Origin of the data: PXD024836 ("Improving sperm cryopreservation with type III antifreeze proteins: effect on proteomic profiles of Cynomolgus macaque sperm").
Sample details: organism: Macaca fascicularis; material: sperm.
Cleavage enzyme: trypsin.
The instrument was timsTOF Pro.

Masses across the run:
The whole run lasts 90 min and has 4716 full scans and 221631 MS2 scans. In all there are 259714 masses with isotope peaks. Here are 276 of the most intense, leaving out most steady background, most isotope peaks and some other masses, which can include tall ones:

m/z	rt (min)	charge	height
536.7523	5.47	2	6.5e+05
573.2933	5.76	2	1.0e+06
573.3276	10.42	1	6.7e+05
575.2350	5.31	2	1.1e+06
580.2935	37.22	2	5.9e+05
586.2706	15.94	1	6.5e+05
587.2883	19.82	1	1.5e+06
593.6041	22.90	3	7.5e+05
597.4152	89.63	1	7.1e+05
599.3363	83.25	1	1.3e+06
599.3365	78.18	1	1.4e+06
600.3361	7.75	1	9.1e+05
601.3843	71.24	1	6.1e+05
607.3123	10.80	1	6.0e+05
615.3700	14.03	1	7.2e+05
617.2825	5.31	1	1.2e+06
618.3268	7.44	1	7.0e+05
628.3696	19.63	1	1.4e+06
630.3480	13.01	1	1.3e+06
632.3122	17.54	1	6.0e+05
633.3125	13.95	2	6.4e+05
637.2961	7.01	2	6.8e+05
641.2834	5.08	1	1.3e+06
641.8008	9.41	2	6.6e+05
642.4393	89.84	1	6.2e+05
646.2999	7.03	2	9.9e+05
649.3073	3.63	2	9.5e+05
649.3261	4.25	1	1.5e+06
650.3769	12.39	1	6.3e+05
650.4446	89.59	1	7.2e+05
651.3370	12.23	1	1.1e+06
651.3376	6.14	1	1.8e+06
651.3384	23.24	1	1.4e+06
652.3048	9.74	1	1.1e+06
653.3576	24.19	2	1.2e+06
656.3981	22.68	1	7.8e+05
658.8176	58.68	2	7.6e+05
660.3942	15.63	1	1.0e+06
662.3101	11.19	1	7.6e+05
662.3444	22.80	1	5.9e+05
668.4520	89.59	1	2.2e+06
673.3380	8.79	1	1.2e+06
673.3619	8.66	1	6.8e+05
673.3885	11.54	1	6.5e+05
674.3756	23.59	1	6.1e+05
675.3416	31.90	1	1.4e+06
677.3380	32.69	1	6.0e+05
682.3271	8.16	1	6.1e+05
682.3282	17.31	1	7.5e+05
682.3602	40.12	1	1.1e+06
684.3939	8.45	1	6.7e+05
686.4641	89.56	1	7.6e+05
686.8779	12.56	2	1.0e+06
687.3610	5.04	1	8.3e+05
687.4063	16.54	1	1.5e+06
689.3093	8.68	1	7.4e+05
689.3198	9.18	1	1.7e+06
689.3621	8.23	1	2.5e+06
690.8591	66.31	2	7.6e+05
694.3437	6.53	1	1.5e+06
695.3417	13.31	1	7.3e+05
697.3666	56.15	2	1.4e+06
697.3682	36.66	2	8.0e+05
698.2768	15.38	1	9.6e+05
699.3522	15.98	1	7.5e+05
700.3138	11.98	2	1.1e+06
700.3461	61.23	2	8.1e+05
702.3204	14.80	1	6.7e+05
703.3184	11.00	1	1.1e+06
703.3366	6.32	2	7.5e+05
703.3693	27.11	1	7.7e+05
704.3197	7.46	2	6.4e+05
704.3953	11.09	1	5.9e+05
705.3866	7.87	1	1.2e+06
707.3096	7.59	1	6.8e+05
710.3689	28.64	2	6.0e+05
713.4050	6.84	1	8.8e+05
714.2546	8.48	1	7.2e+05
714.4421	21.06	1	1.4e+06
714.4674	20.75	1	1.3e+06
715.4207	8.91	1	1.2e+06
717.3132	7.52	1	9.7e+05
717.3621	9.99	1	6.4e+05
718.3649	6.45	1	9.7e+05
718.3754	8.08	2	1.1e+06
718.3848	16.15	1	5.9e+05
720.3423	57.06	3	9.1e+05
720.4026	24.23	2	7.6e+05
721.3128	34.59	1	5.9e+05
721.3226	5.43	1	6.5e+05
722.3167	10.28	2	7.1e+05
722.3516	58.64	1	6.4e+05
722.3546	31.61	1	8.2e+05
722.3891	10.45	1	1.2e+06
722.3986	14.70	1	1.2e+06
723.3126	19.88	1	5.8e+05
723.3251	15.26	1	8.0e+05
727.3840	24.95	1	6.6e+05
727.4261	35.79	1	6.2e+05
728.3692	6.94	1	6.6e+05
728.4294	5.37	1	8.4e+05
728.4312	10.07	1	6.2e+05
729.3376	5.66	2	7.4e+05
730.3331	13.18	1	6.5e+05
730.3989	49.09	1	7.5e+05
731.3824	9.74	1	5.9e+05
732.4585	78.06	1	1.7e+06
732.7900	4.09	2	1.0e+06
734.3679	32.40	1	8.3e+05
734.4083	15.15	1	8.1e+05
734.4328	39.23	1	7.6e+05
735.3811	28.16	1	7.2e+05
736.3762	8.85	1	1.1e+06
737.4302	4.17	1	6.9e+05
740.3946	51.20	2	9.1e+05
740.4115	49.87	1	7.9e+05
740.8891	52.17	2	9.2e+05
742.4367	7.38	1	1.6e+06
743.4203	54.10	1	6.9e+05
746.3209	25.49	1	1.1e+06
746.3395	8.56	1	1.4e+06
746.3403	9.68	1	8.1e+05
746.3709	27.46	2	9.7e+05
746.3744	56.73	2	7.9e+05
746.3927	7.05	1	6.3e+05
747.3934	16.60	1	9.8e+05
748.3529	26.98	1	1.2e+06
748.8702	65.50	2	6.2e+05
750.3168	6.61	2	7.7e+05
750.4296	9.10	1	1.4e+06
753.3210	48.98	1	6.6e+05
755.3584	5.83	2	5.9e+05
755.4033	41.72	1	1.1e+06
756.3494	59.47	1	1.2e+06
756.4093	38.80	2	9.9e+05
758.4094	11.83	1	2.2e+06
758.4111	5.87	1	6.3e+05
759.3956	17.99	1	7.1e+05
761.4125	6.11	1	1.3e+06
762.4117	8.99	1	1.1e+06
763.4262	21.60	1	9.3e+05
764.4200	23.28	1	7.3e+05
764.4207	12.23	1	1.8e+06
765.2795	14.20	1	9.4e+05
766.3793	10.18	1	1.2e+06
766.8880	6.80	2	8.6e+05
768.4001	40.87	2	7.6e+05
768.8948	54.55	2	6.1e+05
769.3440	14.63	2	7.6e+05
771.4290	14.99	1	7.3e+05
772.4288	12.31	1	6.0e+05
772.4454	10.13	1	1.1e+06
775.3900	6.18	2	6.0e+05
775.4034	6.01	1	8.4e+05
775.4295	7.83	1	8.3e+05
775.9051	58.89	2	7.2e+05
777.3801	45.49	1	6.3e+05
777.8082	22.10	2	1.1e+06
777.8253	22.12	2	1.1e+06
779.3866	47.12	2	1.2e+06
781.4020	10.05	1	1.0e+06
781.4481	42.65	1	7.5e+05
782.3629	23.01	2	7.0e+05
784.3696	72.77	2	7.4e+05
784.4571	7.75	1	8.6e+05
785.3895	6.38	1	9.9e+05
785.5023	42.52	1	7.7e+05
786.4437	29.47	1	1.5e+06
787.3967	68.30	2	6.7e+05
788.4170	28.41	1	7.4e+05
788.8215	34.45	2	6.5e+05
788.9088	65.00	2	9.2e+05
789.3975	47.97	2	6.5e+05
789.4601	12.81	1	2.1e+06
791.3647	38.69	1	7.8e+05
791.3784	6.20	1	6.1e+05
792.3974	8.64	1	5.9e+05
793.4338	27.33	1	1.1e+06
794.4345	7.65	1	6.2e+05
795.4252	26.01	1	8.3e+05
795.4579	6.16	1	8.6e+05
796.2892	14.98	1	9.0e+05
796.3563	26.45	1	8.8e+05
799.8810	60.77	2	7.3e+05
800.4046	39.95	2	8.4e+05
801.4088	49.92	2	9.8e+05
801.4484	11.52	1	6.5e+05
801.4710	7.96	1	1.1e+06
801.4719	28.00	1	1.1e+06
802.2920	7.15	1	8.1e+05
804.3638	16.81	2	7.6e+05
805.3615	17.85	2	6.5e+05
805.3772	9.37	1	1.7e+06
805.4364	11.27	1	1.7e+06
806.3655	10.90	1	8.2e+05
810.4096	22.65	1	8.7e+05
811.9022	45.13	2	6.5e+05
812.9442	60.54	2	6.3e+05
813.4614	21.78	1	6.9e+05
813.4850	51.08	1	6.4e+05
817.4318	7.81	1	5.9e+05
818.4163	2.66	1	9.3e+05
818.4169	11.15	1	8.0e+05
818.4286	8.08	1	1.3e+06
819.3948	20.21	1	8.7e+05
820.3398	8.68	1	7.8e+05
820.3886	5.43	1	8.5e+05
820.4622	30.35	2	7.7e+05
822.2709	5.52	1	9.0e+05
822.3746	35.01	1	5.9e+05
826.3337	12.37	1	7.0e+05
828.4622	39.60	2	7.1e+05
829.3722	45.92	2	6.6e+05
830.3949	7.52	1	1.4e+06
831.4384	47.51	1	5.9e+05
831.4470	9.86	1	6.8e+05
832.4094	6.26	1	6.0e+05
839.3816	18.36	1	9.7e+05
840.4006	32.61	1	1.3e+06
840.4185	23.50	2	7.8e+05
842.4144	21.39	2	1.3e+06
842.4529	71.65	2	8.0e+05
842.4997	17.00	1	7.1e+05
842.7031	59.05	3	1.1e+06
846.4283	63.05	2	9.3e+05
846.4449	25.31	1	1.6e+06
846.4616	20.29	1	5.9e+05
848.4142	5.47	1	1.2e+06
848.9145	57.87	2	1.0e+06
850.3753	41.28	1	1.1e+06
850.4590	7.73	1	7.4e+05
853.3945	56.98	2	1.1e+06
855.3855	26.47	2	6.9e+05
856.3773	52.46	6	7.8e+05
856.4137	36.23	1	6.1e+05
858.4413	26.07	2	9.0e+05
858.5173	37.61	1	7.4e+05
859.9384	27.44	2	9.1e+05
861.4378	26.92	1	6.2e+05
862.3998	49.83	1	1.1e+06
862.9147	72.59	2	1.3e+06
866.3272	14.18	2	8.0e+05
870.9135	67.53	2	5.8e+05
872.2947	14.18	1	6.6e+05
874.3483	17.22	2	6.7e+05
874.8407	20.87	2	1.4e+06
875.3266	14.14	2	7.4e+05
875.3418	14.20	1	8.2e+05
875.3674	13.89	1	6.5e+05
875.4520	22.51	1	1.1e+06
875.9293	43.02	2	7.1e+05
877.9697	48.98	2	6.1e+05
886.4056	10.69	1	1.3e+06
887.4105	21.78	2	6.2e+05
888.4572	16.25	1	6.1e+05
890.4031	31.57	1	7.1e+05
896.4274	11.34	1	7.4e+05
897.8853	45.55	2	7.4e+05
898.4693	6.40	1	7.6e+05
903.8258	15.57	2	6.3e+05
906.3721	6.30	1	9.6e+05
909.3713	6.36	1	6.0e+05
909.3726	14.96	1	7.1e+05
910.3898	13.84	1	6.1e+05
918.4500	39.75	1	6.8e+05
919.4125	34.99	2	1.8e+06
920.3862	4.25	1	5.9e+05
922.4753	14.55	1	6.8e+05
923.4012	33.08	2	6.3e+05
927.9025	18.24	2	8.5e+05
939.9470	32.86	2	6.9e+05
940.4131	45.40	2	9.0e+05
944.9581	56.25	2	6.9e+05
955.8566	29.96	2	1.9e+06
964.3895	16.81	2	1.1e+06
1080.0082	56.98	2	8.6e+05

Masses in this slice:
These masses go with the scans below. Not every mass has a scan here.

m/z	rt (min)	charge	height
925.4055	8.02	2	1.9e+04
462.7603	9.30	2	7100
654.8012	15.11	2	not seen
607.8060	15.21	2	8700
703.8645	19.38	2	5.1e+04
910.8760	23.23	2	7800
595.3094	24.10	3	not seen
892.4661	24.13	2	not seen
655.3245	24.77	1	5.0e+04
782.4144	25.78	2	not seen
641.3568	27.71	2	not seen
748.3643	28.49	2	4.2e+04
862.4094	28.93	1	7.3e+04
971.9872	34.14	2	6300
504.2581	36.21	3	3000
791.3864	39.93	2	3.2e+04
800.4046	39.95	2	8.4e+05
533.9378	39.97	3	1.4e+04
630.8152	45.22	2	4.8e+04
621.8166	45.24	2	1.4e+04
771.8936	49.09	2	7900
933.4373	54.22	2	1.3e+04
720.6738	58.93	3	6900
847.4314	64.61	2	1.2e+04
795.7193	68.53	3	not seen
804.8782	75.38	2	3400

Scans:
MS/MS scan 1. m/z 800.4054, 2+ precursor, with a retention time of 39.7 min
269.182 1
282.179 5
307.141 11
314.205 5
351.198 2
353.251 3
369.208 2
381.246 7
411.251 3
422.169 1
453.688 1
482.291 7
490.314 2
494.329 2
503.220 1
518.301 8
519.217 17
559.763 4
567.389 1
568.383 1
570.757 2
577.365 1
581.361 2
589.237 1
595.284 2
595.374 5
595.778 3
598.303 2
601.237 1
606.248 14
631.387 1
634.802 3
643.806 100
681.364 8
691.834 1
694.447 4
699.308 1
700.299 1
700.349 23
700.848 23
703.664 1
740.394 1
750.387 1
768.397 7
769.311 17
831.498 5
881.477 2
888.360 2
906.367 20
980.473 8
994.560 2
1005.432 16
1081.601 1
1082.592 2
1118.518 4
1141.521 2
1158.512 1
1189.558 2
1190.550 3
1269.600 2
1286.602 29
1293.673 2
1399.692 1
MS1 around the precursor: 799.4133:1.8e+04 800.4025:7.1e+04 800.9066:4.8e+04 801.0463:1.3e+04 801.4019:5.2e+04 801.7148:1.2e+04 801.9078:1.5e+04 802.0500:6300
Peptide candidates: {"SIIPAIVHYSPDC[Carbamidomethyl]K": "99%"}
Assigned peaks:
282.18: int(IPA)
307.14: y2
314.21: b3
381.25: int(PAIV)
411.25: b4
422.17: y3
453.69: y7²⁺
482.29: b5
503.22: y8²⁺
518.30: int(PAIVH)
519.22: y4
559.76: y9²⁺
577.37: b6-H2O
595.28: y10²⁺
595.37: b6
606.25: y5
634.80: y11-H2O²⁺
643.81: y11²⁺
681.36: int(PAIVHY)
691.83: y12-NH3²⁺
694.45: b7
700.35: y12²⁺
700.85: y12²⁺+i
769.31: y6
831.50: b8
888.36: y7-H2O
906.37: y7
994.56: b9
1005.43: y8
1081.60: b10
1118.52: y9
1189.56: y10
1286.60: y11
1293.67: b12
1399.69: y12

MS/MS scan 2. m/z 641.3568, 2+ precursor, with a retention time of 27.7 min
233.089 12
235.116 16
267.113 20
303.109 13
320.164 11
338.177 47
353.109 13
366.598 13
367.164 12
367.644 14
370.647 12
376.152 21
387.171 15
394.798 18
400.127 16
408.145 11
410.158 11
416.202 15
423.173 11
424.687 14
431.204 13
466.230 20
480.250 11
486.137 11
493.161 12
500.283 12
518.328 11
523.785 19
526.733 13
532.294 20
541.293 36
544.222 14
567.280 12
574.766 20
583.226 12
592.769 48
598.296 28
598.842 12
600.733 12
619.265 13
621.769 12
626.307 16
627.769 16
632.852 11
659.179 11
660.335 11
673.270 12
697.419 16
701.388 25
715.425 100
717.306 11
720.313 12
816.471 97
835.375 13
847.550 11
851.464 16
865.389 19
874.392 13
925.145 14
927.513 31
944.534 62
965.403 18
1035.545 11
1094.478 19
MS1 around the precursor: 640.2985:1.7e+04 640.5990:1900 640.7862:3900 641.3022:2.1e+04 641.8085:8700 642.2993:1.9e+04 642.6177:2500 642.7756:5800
Peptide candidates: {"SLHQTPTLGSLK": "85%"}
Assigned peaks:
320.16: b3-H2O
338.18: b3
466.23: b4
480.25: int(LHQT)
532.29: y10-H2O²⁺
541.29: y10²⁺
567.28: b5
697.42: y7-H2O
715.43: y7
816.47: y8
944.53: y9

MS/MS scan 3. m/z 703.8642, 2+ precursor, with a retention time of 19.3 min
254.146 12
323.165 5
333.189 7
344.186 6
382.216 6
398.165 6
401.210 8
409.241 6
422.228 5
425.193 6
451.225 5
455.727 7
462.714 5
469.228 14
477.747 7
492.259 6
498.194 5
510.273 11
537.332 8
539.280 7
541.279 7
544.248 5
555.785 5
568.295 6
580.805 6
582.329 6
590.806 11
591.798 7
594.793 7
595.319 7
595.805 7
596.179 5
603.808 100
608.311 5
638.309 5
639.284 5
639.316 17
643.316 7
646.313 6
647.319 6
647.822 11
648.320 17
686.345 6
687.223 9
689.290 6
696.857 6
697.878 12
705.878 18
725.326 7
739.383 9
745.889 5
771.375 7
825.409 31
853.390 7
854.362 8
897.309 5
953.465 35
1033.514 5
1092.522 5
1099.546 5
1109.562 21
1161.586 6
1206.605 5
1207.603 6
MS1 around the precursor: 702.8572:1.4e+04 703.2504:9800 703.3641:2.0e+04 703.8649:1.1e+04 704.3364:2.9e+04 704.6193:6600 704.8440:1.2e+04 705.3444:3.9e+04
Peptide candidates: {"ISPGVQSVEPTHR": "99%"}
Assigned peaks:
254.15: int(PGV)
492.26: y4-H2O
510.27: y4
582.33: b6
594.79: y11-H2O²⁺
603.81: y11²⁺
608.31: b12-NH3²⁺
638.31: y12-H2O²⁺
639.32: y5
647.32: y12²⁺
825.41: y7
953.47: y8
1092.52: y10-NH3
1109.56: y10
1206.61: y11
1207.60: y11+i

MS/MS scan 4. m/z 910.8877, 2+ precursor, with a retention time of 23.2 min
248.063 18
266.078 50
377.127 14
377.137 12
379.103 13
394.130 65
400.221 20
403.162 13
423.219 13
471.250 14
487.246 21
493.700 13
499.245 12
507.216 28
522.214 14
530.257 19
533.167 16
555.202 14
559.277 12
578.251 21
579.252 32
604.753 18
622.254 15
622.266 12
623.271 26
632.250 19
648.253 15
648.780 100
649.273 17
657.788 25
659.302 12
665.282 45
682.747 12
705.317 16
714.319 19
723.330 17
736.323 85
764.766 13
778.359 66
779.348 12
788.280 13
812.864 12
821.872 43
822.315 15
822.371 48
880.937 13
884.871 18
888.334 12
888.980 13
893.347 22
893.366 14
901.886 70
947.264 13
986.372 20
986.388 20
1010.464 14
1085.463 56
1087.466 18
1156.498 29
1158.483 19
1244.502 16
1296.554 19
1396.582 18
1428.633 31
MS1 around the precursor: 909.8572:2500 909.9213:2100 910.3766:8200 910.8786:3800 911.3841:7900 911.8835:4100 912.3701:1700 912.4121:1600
Peptide candidates: {"QTMSHDSQAVASALQSC[Carbamidomethyl]": "99%"}
Assigned peaks:
248.06: y2-H2O
266.08: y2
394.13: y3
493.70: b9²⁺
507.22: y4
578.25: y5
622.27: b12²⁺
648.25: y6-NH3
648.78: b13-H2O²⁺
649.27: b13-NH3²⁺
657.79: b13²⁺
665.28: y6
705.32: b14-H2O²⁺
714.32: b14²⁺
736.32: y7
778.36: b15²⁺
812.86: b16-H2O²⁺
821.87: b16²⁺
822.37: b16²⁺+i
901.89: precursor-H2O²⁺
986.39: b9
1085.46: b10
1156.50: b11
1296.55: b13-H2O

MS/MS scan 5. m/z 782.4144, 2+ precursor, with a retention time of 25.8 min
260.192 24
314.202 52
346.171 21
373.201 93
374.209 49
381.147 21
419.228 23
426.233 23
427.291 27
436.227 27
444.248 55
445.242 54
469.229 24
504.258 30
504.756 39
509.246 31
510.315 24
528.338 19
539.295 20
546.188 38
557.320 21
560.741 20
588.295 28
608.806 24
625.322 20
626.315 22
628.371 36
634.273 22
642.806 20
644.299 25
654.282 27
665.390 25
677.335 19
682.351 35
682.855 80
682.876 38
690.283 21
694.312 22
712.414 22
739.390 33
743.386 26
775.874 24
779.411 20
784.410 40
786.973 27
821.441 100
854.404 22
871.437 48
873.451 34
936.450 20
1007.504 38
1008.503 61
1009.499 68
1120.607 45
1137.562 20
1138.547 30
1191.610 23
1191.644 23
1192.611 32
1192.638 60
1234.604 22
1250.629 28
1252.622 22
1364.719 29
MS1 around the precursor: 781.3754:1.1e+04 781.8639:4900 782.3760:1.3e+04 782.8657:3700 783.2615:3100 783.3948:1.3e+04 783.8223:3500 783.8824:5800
Peptide candidates: {"SLLLEHQDAIAPEK": "99%"}
Assigned peaks:
314.20: b3
373.20: y3
381.15: int(HQD)
426.23: y4-H2O
427.29: b4
436.23: y8²⁺
444.25: y4
504.26: b9²⁺
504.76: y9²⁺
557.32: y5
628.37: y6
682.35: y12²⁺
743.39: y7
821.44: b7
854.40: y8-NH3
871.44: y8
1007.50: b9
1008.50: y9
1009.50: y9+i
1120.61: b10
1137.56: y10
1191.64: b11
1250.63: y11

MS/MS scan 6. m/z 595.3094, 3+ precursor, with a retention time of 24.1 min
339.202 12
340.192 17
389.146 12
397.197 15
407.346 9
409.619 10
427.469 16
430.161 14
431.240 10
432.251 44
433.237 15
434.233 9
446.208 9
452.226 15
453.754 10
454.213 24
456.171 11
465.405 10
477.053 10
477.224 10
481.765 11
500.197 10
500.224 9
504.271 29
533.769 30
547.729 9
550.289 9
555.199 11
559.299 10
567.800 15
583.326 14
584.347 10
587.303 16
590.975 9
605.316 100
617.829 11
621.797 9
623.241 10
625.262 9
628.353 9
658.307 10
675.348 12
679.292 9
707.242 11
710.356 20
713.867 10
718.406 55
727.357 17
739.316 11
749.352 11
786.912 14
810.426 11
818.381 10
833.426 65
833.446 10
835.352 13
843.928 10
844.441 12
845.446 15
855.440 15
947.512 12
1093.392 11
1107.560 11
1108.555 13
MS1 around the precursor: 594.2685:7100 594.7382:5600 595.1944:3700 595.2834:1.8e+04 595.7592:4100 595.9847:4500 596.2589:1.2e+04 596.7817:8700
Peptide candidates: {"PNKPLQC[Carbamidomethyl]LDITATGQK": "90%"}
Assigned peaks:
340.19: b3
389.15: int(C[Carbamidomethyl]LD)
433.24: y4
504.27: y5
533.77: b9²⁺
587.30: y6-H2O
605.32: y6
713.87: y13-H2O²⁺
718.41: y7
786.91: y14²⁺
833.43: y8
843.93: y15²⁺

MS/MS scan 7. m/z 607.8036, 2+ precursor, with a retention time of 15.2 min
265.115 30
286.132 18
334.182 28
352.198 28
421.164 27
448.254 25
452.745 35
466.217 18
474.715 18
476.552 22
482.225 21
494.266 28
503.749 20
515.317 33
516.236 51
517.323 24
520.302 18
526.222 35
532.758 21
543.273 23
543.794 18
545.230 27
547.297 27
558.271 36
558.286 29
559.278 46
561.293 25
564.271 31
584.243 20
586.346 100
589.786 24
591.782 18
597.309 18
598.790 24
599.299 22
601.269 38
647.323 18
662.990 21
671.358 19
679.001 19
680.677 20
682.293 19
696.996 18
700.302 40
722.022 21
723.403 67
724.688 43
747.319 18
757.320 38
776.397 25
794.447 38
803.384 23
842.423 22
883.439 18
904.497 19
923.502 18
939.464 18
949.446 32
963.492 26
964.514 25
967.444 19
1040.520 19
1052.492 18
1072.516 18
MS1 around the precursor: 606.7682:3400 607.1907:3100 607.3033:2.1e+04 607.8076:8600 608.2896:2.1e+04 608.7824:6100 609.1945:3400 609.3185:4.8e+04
Peptide candidates: {"EYQAHAGPITK": "99%"}
Assigned peaks:
265.12: a2
421.16: b3
452.75: y9-H2O²⁺
515.32: y5
586.35: y6
598.79: precursor-H2O²⁺
599.30: precursor-NH3²⁺
682.29: b6-H2O
700.30: b6
723.40: y7
757.32: b7
794.45: y8
904.50: y9-H2O
939.46: a9
949.45: b9-H2O
967.44: b9

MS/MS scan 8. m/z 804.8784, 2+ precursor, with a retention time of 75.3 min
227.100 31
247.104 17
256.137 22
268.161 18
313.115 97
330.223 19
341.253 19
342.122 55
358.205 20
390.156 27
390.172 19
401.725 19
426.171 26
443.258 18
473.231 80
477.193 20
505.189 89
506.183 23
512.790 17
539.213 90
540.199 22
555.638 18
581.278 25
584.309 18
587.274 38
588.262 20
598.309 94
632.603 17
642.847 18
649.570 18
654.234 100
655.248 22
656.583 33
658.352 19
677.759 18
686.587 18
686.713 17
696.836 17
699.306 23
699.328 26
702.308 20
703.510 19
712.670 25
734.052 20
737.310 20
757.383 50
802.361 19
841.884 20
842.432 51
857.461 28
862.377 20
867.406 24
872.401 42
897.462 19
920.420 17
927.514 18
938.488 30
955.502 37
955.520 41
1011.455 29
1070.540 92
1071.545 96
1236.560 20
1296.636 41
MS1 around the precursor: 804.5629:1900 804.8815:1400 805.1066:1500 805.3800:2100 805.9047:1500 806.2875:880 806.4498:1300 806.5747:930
Peptide candidates: {"VVAVNDPFIDPEYM": "85%"}
Assigned peaks:
313.12: y2
505.19: int(DPEY)
539.21: y4
581.28: b6-NH3
598.31: b6
654.23: y5
699.33: int(PFIDPE)
842.43: b8
938.49: b9-NH3
955.52: b9
1011.46: y8
1070.54: b10
1071.55: b10+i
1296.64: b12

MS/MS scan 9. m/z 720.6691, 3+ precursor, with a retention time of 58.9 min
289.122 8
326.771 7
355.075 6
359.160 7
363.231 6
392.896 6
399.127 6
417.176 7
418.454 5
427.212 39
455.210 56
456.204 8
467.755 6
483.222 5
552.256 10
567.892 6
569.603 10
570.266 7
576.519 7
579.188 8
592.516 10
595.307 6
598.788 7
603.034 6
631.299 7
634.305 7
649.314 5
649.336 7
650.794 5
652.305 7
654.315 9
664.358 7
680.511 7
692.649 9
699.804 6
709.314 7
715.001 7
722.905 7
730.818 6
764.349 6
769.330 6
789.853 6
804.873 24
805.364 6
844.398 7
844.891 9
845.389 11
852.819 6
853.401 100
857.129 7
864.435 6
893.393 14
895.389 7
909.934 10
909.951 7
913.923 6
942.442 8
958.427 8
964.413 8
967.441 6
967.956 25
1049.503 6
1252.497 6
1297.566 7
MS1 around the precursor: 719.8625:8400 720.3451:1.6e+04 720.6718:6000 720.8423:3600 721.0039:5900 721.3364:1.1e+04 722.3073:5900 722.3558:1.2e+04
Peptide candidates: {"SFETLADQTEWQSSNLFR picked at isotope +1": "45%"}
Assigned peaks:
631.30: b6-H2O
634.31: y10²⁺
649.31: b6
764.35: b7

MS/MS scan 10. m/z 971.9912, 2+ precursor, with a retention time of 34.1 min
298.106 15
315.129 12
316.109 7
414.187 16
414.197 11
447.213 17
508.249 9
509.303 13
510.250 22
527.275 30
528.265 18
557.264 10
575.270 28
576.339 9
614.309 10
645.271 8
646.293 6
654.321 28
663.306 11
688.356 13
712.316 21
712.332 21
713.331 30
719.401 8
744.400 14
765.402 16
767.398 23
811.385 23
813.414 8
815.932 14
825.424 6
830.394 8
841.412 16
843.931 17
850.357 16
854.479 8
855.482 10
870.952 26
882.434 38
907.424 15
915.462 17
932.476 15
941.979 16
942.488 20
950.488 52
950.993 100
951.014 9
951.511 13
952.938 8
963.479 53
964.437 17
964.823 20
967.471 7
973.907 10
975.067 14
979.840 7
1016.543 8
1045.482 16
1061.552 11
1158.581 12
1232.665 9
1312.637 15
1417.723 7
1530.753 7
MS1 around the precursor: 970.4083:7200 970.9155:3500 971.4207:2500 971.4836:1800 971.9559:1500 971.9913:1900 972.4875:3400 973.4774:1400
Peptide candidates: {"ANEVISK[Carbamyl]LYAVHQEGNK": "90%"}
Assigned peaks:
298.11: b3-NH3
315.13: b3
414.20: b4
447.21: y4
510.25: b5-NH3
527.28: b5
557.26: y5-H2O
575.27: y5
614.31: b6
712.33: y6
765.40: y13²⁺
767.40: b7-H2O
811.39: y7
813.41: b14²⁺
870.95: y15-NH3²⁺
882.43: y8
963.48: precursor-NH3²⁺
1045.48: y9
1061.55: b9
1158.58: y10
1312.64: y11-NH3

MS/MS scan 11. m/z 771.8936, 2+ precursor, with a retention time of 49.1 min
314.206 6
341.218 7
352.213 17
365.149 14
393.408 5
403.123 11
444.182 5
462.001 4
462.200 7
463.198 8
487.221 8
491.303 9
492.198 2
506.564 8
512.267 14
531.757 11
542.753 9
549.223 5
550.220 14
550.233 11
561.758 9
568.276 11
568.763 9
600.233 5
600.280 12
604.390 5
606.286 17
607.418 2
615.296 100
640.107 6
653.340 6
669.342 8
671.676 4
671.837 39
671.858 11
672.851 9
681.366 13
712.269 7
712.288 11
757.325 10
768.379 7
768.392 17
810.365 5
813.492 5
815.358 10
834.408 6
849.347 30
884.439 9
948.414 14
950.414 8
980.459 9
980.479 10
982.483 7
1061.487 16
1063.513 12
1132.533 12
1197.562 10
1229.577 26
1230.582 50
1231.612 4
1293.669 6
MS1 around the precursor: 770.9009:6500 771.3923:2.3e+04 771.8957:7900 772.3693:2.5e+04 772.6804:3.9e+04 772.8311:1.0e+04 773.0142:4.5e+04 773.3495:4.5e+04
Compared with scan 1, this peptide measures about 57.02 Da lighter. Shared peaks include scan 1's b3 and b12. Moved by the same mass: scan 1's y3 to 365.15, y4 to 462.20, y5 to 549.22, y6 to 712.29, y7 to 849.35.
Peptide candidates: {"SIIPAIVHYSPDCK": "99%"}
Assigned peaks:
314.21: b3
365.15: y3
403.12: int(SPDC)
444.18: y4-H2O
462.20: y4
487.22: int(VHYS)
549.22: y5
606.29: y11-H2O²⁺
615.30: y11²⁺
671.84: y12²⁺
681.37: int(PAIVHY)
712.29: y6
813.49: b8-H2O
849.35: y7
948.41: y8
1132.53: y10
1229.58: y11
1293.67: b12

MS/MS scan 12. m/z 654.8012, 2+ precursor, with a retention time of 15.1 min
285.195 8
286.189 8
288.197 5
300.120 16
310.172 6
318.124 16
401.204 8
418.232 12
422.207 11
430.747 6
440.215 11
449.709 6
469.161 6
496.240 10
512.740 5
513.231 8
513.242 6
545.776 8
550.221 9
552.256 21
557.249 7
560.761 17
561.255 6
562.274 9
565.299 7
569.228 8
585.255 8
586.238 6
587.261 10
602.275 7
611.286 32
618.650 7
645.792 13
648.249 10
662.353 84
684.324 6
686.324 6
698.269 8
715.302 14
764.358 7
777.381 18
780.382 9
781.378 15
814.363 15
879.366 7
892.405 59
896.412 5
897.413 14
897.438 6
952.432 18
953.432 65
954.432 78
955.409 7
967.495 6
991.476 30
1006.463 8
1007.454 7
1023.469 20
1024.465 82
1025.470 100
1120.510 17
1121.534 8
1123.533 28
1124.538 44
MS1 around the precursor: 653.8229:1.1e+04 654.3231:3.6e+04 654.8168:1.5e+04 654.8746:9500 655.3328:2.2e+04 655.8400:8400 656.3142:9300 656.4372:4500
Peptide candidates: {"STEVDDPFKDR": "99%"}
Assigned peaks:
300.12: b3-H2O
318.12: b3
401.20: y3-NH3
418.23: y3
496.24: y8²⁺
552.26: y9-NH3²⁺
560.76: y9²⁺
565.30: y4
602.28: y10-H2O²⁺
611.29: y10²⁺
645.79: precursor-H2O²⁺
662.35: y5
777.38: y6
892.41: y7
991.48: y8
1120.51: y9

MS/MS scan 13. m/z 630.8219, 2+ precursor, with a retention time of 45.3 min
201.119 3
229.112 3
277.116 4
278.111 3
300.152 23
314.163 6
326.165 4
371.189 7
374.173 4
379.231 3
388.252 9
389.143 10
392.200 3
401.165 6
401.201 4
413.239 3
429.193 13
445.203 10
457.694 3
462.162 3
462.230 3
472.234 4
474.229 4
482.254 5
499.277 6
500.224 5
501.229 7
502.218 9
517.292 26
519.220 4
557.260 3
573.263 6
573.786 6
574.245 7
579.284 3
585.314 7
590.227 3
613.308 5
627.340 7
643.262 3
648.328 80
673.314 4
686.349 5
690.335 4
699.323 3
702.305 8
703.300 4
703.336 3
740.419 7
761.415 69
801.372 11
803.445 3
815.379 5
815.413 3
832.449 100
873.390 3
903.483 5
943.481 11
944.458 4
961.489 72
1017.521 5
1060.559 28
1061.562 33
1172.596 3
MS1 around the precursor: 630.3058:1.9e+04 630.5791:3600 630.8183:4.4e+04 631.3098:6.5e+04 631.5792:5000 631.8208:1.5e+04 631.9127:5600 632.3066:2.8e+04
Peptide candidates: {"AEVEAIMEQLK": "99%"}
Assigned peaks:
300.15: b3
371.19: int(EQL)
388.25: y3
389.14: int(MEQ)
401.20: a4
429.19: b4
445.20: int(EAIM)
472.23: a5
499.28: y4-H2O
500.22: b5
517.29: y4
585.31: a6
613.31: b6
648.33: y5
761.42: y6
832.45: y7
873.39: b8
943.48: y8-H2O
944.46: y8-NH3
961.49: y8
1060.56: y9
1061.56: y9+i

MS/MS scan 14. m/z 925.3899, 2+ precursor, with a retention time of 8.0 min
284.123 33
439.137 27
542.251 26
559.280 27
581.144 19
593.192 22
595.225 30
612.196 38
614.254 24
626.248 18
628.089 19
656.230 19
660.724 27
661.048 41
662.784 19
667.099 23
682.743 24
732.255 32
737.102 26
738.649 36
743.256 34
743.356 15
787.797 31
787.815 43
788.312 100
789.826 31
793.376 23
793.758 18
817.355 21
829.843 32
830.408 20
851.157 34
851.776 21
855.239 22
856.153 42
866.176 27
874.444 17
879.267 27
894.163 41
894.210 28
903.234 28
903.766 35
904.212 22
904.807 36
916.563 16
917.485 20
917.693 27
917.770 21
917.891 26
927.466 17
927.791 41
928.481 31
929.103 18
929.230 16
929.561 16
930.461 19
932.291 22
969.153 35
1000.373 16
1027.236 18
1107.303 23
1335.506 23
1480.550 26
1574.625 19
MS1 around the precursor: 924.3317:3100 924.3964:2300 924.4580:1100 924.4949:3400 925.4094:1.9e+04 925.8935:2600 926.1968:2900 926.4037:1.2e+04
Peptide candidates: {"FKPGESFGGETSNSGDPH": "40%"}
Assigned peaks:
542.25: b5-NH3
559.28: b5
626.25: y6
787.82: y16²⁺
793.38: b7
1000.37: y10
1574.63: y16

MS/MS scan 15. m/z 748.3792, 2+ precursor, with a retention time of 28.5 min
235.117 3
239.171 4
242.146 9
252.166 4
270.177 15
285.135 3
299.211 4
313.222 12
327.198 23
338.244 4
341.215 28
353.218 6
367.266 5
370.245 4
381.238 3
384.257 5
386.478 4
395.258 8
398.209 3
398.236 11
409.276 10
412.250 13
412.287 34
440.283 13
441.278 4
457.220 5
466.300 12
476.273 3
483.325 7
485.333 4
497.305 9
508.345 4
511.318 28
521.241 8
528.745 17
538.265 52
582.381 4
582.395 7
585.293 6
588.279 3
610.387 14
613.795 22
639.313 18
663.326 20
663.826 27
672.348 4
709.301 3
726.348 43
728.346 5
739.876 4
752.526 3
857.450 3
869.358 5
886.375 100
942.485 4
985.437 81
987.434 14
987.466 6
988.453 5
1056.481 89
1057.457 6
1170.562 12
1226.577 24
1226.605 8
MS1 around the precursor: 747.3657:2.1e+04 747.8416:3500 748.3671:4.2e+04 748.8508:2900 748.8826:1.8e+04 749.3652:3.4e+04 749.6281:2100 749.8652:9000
Peptide candidates: {"GLVGLAVC[Carbamidomethyl]STPHER": "99%"}
Assigned peaks:
235.12: int(PH)
242.15: int(GLA)
252.17: b3-H2O
270.18: b3
327.20: b4
341.22: int(VGLA)
412.29: a5
440.28: b5
483.33: a6
511.32: b6
521.24: y4-NH3
528.75: y9²⁺
538.27: y4
582.40: a7
585.29: y10²⁺
610.39: b7
613.80: y11²⁺
639.31: y5
663.33: y12²⁺
663.83: y12²⁺+i
726.35: y6
739.88: precursor-NH3²⁺
857.45: b9
869.36: y7-NH3
886.38: y7
985.44: y8
1056.48: y9
1226.61: y11

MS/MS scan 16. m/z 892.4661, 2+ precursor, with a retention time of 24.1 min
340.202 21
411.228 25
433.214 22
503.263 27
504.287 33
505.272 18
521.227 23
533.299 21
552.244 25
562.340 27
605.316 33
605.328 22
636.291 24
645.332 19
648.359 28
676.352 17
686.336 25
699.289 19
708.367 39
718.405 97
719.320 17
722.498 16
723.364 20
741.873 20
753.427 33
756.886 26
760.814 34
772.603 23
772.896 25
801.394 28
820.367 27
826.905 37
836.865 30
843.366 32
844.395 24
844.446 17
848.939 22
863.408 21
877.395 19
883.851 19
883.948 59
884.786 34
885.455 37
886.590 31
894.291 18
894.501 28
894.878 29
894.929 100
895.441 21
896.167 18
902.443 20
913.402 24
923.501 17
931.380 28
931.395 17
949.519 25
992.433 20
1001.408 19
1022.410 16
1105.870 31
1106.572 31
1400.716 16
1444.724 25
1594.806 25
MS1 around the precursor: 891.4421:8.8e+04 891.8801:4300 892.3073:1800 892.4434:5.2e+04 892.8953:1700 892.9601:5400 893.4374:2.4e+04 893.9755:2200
Peptide candidates: {"PNKPLQC[Carbamidomethyl]LDITATGQK": "40%"}
Assigned peaks:
340.20: b3
504.29: y5
533.30: b5-NH3
605.33: y6
676.35: b12²⁺
718.41: y7
883.95: precursor-NH3²⁺
1106.57: y10
1444.72: y13

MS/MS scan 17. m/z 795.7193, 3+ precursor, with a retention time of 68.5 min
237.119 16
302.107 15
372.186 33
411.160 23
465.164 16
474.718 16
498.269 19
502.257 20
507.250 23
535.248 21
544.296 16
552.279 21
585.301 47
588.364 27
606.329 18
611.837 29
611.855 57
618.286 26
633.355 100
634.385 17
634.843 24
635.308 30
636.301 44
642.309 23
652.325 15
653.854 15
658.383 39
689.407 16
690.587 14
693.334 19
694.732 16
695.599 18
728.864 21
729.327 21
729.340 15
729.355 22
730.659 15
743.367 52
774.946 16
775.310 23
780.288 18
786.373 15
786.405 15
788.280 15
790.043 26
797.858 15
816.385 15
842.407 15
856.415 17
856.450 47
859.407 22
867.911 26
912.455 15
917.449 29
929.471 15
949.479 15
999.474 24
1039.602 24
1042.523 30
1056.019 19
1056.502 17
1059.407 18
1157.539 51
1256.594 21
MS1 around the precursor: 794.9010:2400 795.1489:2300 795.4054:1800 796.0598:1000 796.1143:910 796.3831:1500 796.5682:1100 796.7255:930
Peptide candidates: {"QFLYTYIAEVDGEISASHVSR": "99%"}
Assigned peaks:
372.19: y7²⁺
498.27: y4
535.25: b4-NH3
552.28: b4
585.30: y5
635.31: b5-H2O
636.30: b5-NH3
693.33: y13²⁺
728.86: y14²⁺
743.37: y7
790.04: precursor-NH3³⁺
816.39: b6
856.45: y8
912.46: b7-NH3
917.45: y17²⁺
929.47: b7
1042.52: y10
1157.54: y11
1256.59: y12

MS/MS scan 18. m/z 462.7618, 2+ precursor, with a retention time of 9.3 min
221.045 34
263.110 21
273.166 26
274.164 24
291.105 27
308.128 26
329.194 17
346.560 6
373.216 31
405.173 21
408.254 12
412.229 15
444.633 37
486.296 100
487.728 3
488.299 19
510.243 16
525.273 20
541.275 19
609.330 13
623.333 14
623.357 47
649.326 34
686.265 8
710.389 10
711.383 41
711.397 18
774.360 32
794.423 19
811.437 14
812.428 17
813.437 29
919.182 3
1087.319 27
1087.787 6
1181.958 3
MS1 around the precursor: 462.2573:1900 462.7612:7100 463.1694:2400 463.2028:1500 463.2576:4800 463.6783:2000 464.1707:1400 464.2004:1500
Peptide candidates: {"LTSHLTPR": "99%"}
Assigned peaks:
373.22: y3
486.30: y4
623.36: y5
710.39: y6
811.44: y7

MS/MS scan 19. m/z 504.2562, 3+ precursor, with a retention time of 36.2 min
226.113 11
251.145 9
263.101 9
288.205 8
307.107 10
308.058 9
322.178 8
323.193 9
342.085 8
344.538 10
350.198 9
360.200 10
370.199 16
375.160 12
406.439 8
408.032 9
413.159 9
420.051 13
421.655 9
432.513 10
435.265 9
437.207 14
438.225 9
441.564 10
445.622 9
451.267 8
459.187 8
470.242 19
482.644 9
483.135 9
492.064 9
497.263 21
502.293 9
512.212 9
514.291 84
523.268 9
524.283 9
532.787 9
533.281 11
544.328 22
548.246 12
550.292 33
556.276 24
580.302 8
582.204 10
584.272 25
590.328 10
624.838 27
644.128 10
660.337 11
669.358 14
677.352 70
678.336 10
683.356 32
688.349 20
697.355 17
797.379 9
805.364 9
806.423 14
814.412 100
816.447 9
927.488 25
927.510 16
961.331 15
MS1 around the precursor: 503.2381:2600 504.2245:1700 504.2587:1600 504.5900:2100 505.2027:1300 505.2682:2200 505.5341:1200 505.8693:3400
Peptide candidates: {"FDALHLHYPIER": "99%"}
Assigned peaks:
263.10: b2
435.27: int(ALHL)
437.21: int(DALH)
497.26: y4-NH3
514.29: y4
532.79: y8²⁺
584.27: b5
624.84: y10²⁺
660.34: y5-NH3
669.36: a6
677.35: y5
697.36: b6
797.38: y6-NH3
814.41: y6
927.51: y7

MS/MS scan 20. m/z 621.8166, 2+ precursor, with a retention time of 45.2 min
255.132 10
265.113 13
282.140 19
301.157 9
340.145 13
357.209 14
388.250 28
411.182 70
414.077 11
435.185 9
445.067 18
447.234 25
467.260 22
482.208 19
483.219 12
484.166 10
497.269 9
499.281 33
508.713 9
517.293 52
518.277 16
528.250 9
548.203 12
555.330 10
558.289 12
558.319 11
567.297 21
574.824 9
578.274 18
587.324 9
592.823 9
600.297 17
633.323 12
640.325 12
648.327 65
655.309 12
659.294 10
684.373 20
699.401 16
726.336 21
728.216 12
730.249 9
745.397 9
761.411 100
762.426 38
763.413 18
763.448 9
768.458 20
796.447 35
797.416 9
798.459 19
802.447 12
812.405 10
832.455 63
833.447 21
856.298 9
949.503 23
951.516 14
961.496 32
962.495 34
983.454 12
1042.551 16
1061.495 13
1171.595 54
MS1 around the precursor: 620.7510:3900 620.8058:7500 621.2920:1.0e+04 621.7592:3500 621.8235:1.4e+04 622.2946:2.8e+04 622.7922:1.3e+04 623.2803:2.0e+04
Against scan 13, this peptide measures about 18.01 Da lighter. Shared peaks include that scan's y3, y4, y5, y6, y7 and y8. Moved by the same mass: scan 13's b3 to 282.14, b4 to 411.18.
Peptide candidates: {"AE[Dehydrated]VEAIMEQLK": "65%"}
Assigned peaks:
282.14: b3
340.15: int(E[Dehydrated]VE)
388.25: y3
411.18: b4
499.28: y4-H2O
517.29: y4
648.33: y5
726.34: b7
761.41: y6
832.46: y7
961.50: y8
962.50: y8+i
983.45: b9
1042.55: y9-H2O
1171.60: y10

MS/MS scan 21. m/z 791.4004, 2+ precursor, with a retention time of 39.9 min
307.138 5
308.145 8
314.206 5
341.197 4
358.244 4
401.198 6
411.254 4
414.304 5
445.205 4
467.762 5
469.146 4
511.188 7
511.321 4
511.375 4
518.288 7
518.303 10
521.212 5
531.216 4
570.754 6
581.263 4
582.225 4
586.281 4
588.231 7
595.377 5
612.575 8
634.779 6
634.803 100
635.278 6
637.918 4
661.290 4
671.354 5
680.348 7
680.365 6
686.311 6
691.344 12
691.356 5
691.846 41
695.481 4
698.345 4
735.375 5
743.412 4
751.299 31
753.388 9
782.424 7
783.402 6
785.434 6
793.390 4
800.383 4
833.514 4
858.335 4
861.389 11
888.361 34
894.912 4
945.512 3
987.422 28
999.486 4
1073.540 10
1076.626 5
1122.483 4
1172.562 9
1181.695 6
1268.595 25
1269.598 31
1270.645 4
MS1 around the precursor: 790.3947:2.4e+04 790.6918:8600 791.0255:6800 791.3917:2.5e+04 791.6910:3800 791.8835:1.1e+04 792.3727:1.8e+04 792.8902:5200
Peptide candidates: {"SIIPAIVHYS[Dehydrated]PDC[Carbamidomethyl]K": "45%", "SIIPAIVHYSPD[Dehydrated]C[Carbamidomethyl]K": "40%"}
The fragments leave the site open.
Assigned peaks (top candidate):
307.14: y2
314.21: b3
411.25: b4
518.30: int(PAIVH)
586.28: y10²⁺
588.23: y5
595.38: b6
634.80: y11²⁺
691.36: y12²⁺
751.30: y6
888.36: y7
987.42: y8
1268.60: y11
1269.60: y11+i

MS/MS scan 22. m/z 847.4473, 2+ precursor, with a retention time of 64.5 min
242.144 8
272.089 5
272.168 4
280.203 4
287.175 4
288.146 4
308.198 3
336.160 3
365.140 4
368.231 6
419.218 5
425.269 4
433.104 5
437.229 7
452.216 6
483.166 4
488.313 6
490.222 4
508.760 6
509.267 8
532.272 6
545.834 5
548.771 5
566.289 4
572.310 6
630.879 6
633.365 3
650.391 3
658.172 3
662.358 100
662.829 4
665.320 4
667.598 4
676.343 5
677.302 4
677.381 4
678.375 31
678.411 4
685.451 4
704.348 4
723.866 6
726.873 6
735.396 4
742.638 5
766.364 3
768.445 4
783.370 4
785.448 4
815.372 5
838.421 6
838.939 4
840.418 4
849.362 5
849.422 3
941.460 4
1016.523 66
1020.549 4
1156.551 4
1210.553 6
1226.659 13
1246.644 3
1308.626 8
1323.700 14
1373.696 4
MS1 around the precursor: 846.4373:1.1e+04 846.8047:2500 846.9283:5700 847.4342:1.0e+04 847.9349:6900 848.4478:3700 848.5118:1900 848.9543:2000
Peptide candidates: {"LQEPPIPGWAGYLPR": "80%"}
Assigned peaks:
242.14: b2
272.17: y2
368.23: y3-NH3
508.76: y9²⁺
662.36: y12²⁺
678.38: b6
726.87: y13²⁺
838.94: precursor-NH3²⁺
1016.52: y9
1226.66: y11
1323.70: y12

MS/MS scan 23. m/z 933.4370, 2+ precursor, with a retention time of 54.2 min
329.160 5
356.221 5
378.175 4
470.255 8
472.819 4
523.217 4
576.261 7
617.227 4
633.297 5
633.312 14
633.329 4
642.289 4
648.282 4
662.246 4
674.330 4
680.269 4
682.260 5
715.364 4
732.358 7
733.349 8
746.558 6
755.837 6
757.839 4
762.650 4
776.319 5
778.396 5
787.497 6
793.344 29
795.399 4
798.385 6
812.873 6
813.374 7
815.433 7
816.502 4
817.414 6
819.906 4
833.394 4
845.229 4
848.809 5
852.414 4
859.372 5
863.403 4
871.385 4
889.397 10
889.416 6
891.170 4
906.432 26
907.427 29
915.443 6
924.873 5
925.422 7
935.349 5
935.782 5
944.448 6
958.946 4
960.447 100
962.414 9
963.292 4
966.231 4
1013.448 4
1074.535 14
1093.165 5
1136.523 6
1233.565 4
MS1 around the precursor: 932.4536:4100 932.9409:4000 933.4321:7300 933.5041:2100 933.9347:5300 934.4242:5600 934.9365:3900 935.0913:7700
Peptide candidates: {"LELNYC[Carbamidomethyl]IPMGVQTGDR": "90%"}
Assigned peaks:
329.16: y3-H2O
356.22: b3
470.26: b4
576.26: y5
633.33: b5
732.36: y7
755.84: y13²⁺
776.32: b6-NH3
793.34: b6
863.40: y8
889.42: b7-NH3
906.43: b7
960.45: y9
1233.57: y11

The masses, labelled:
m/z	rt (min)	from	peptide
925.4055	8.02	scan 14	FKPGESFGGETSNSGDPH (only a guess)
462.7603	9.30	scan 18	LTSHLTPR
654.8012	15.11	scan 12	STEVDDPFKDR
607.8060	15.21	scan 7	EYQAHAGPITK
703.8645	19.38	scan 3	ISPGVQSVEPTHR
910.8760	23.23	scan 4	QTMSHDSQAVASALQSC[Carbamidomethyl]
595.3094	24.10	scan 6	PNKPLQC[Carbamidomethyl]LDITATGQK
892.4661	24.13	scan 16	PNKPLQC[Carbamidomethyl]LDITATGQK (only a guess)
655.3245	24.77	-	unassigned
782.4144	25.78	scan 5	SLLLEHQDAIAPEK
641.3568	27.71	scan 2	SLHQTPTLGSLK
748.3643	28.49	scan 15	GLVGLAVC[Carbamidomethyl]STPHER
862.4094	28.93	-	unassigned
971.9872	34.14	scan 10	ANEVISK[Carbamyl]LYAVHQEGNK
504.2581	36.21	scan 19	FDALHLHYPIER
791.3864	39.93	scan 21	SIIPAIVHYS[Dehydrated]PDC[Carbamidomethyl]K (site uncertain)
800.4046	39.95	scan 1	SIIPAIVHYSPDC[Carbamidomethyl]K
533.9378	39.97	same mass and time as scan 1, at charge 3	SIIPAIVHYSPDC[Carbamidomethyl]K
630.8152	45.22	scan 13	AEVEAIMEQLK
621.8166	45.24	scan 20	AE[Dehydrated]VEAIMEQLK (uncertain)
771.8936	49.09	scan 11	SIIPAIVHYSPDCK
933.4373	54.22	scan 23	LELNYC[Carbamidomethyl]IPMGVQTGDR
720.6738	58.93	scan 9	SFETLADQTEWQSSNLFR picked at isotope +1 (only a guess)
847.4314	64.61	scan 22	LQEPPIPGWAGYLPR (uncertain)
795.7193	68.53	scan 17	QFLYTYIAEVDGEISASHVSR
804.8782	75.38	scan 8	VVAVNDPFIDPEYM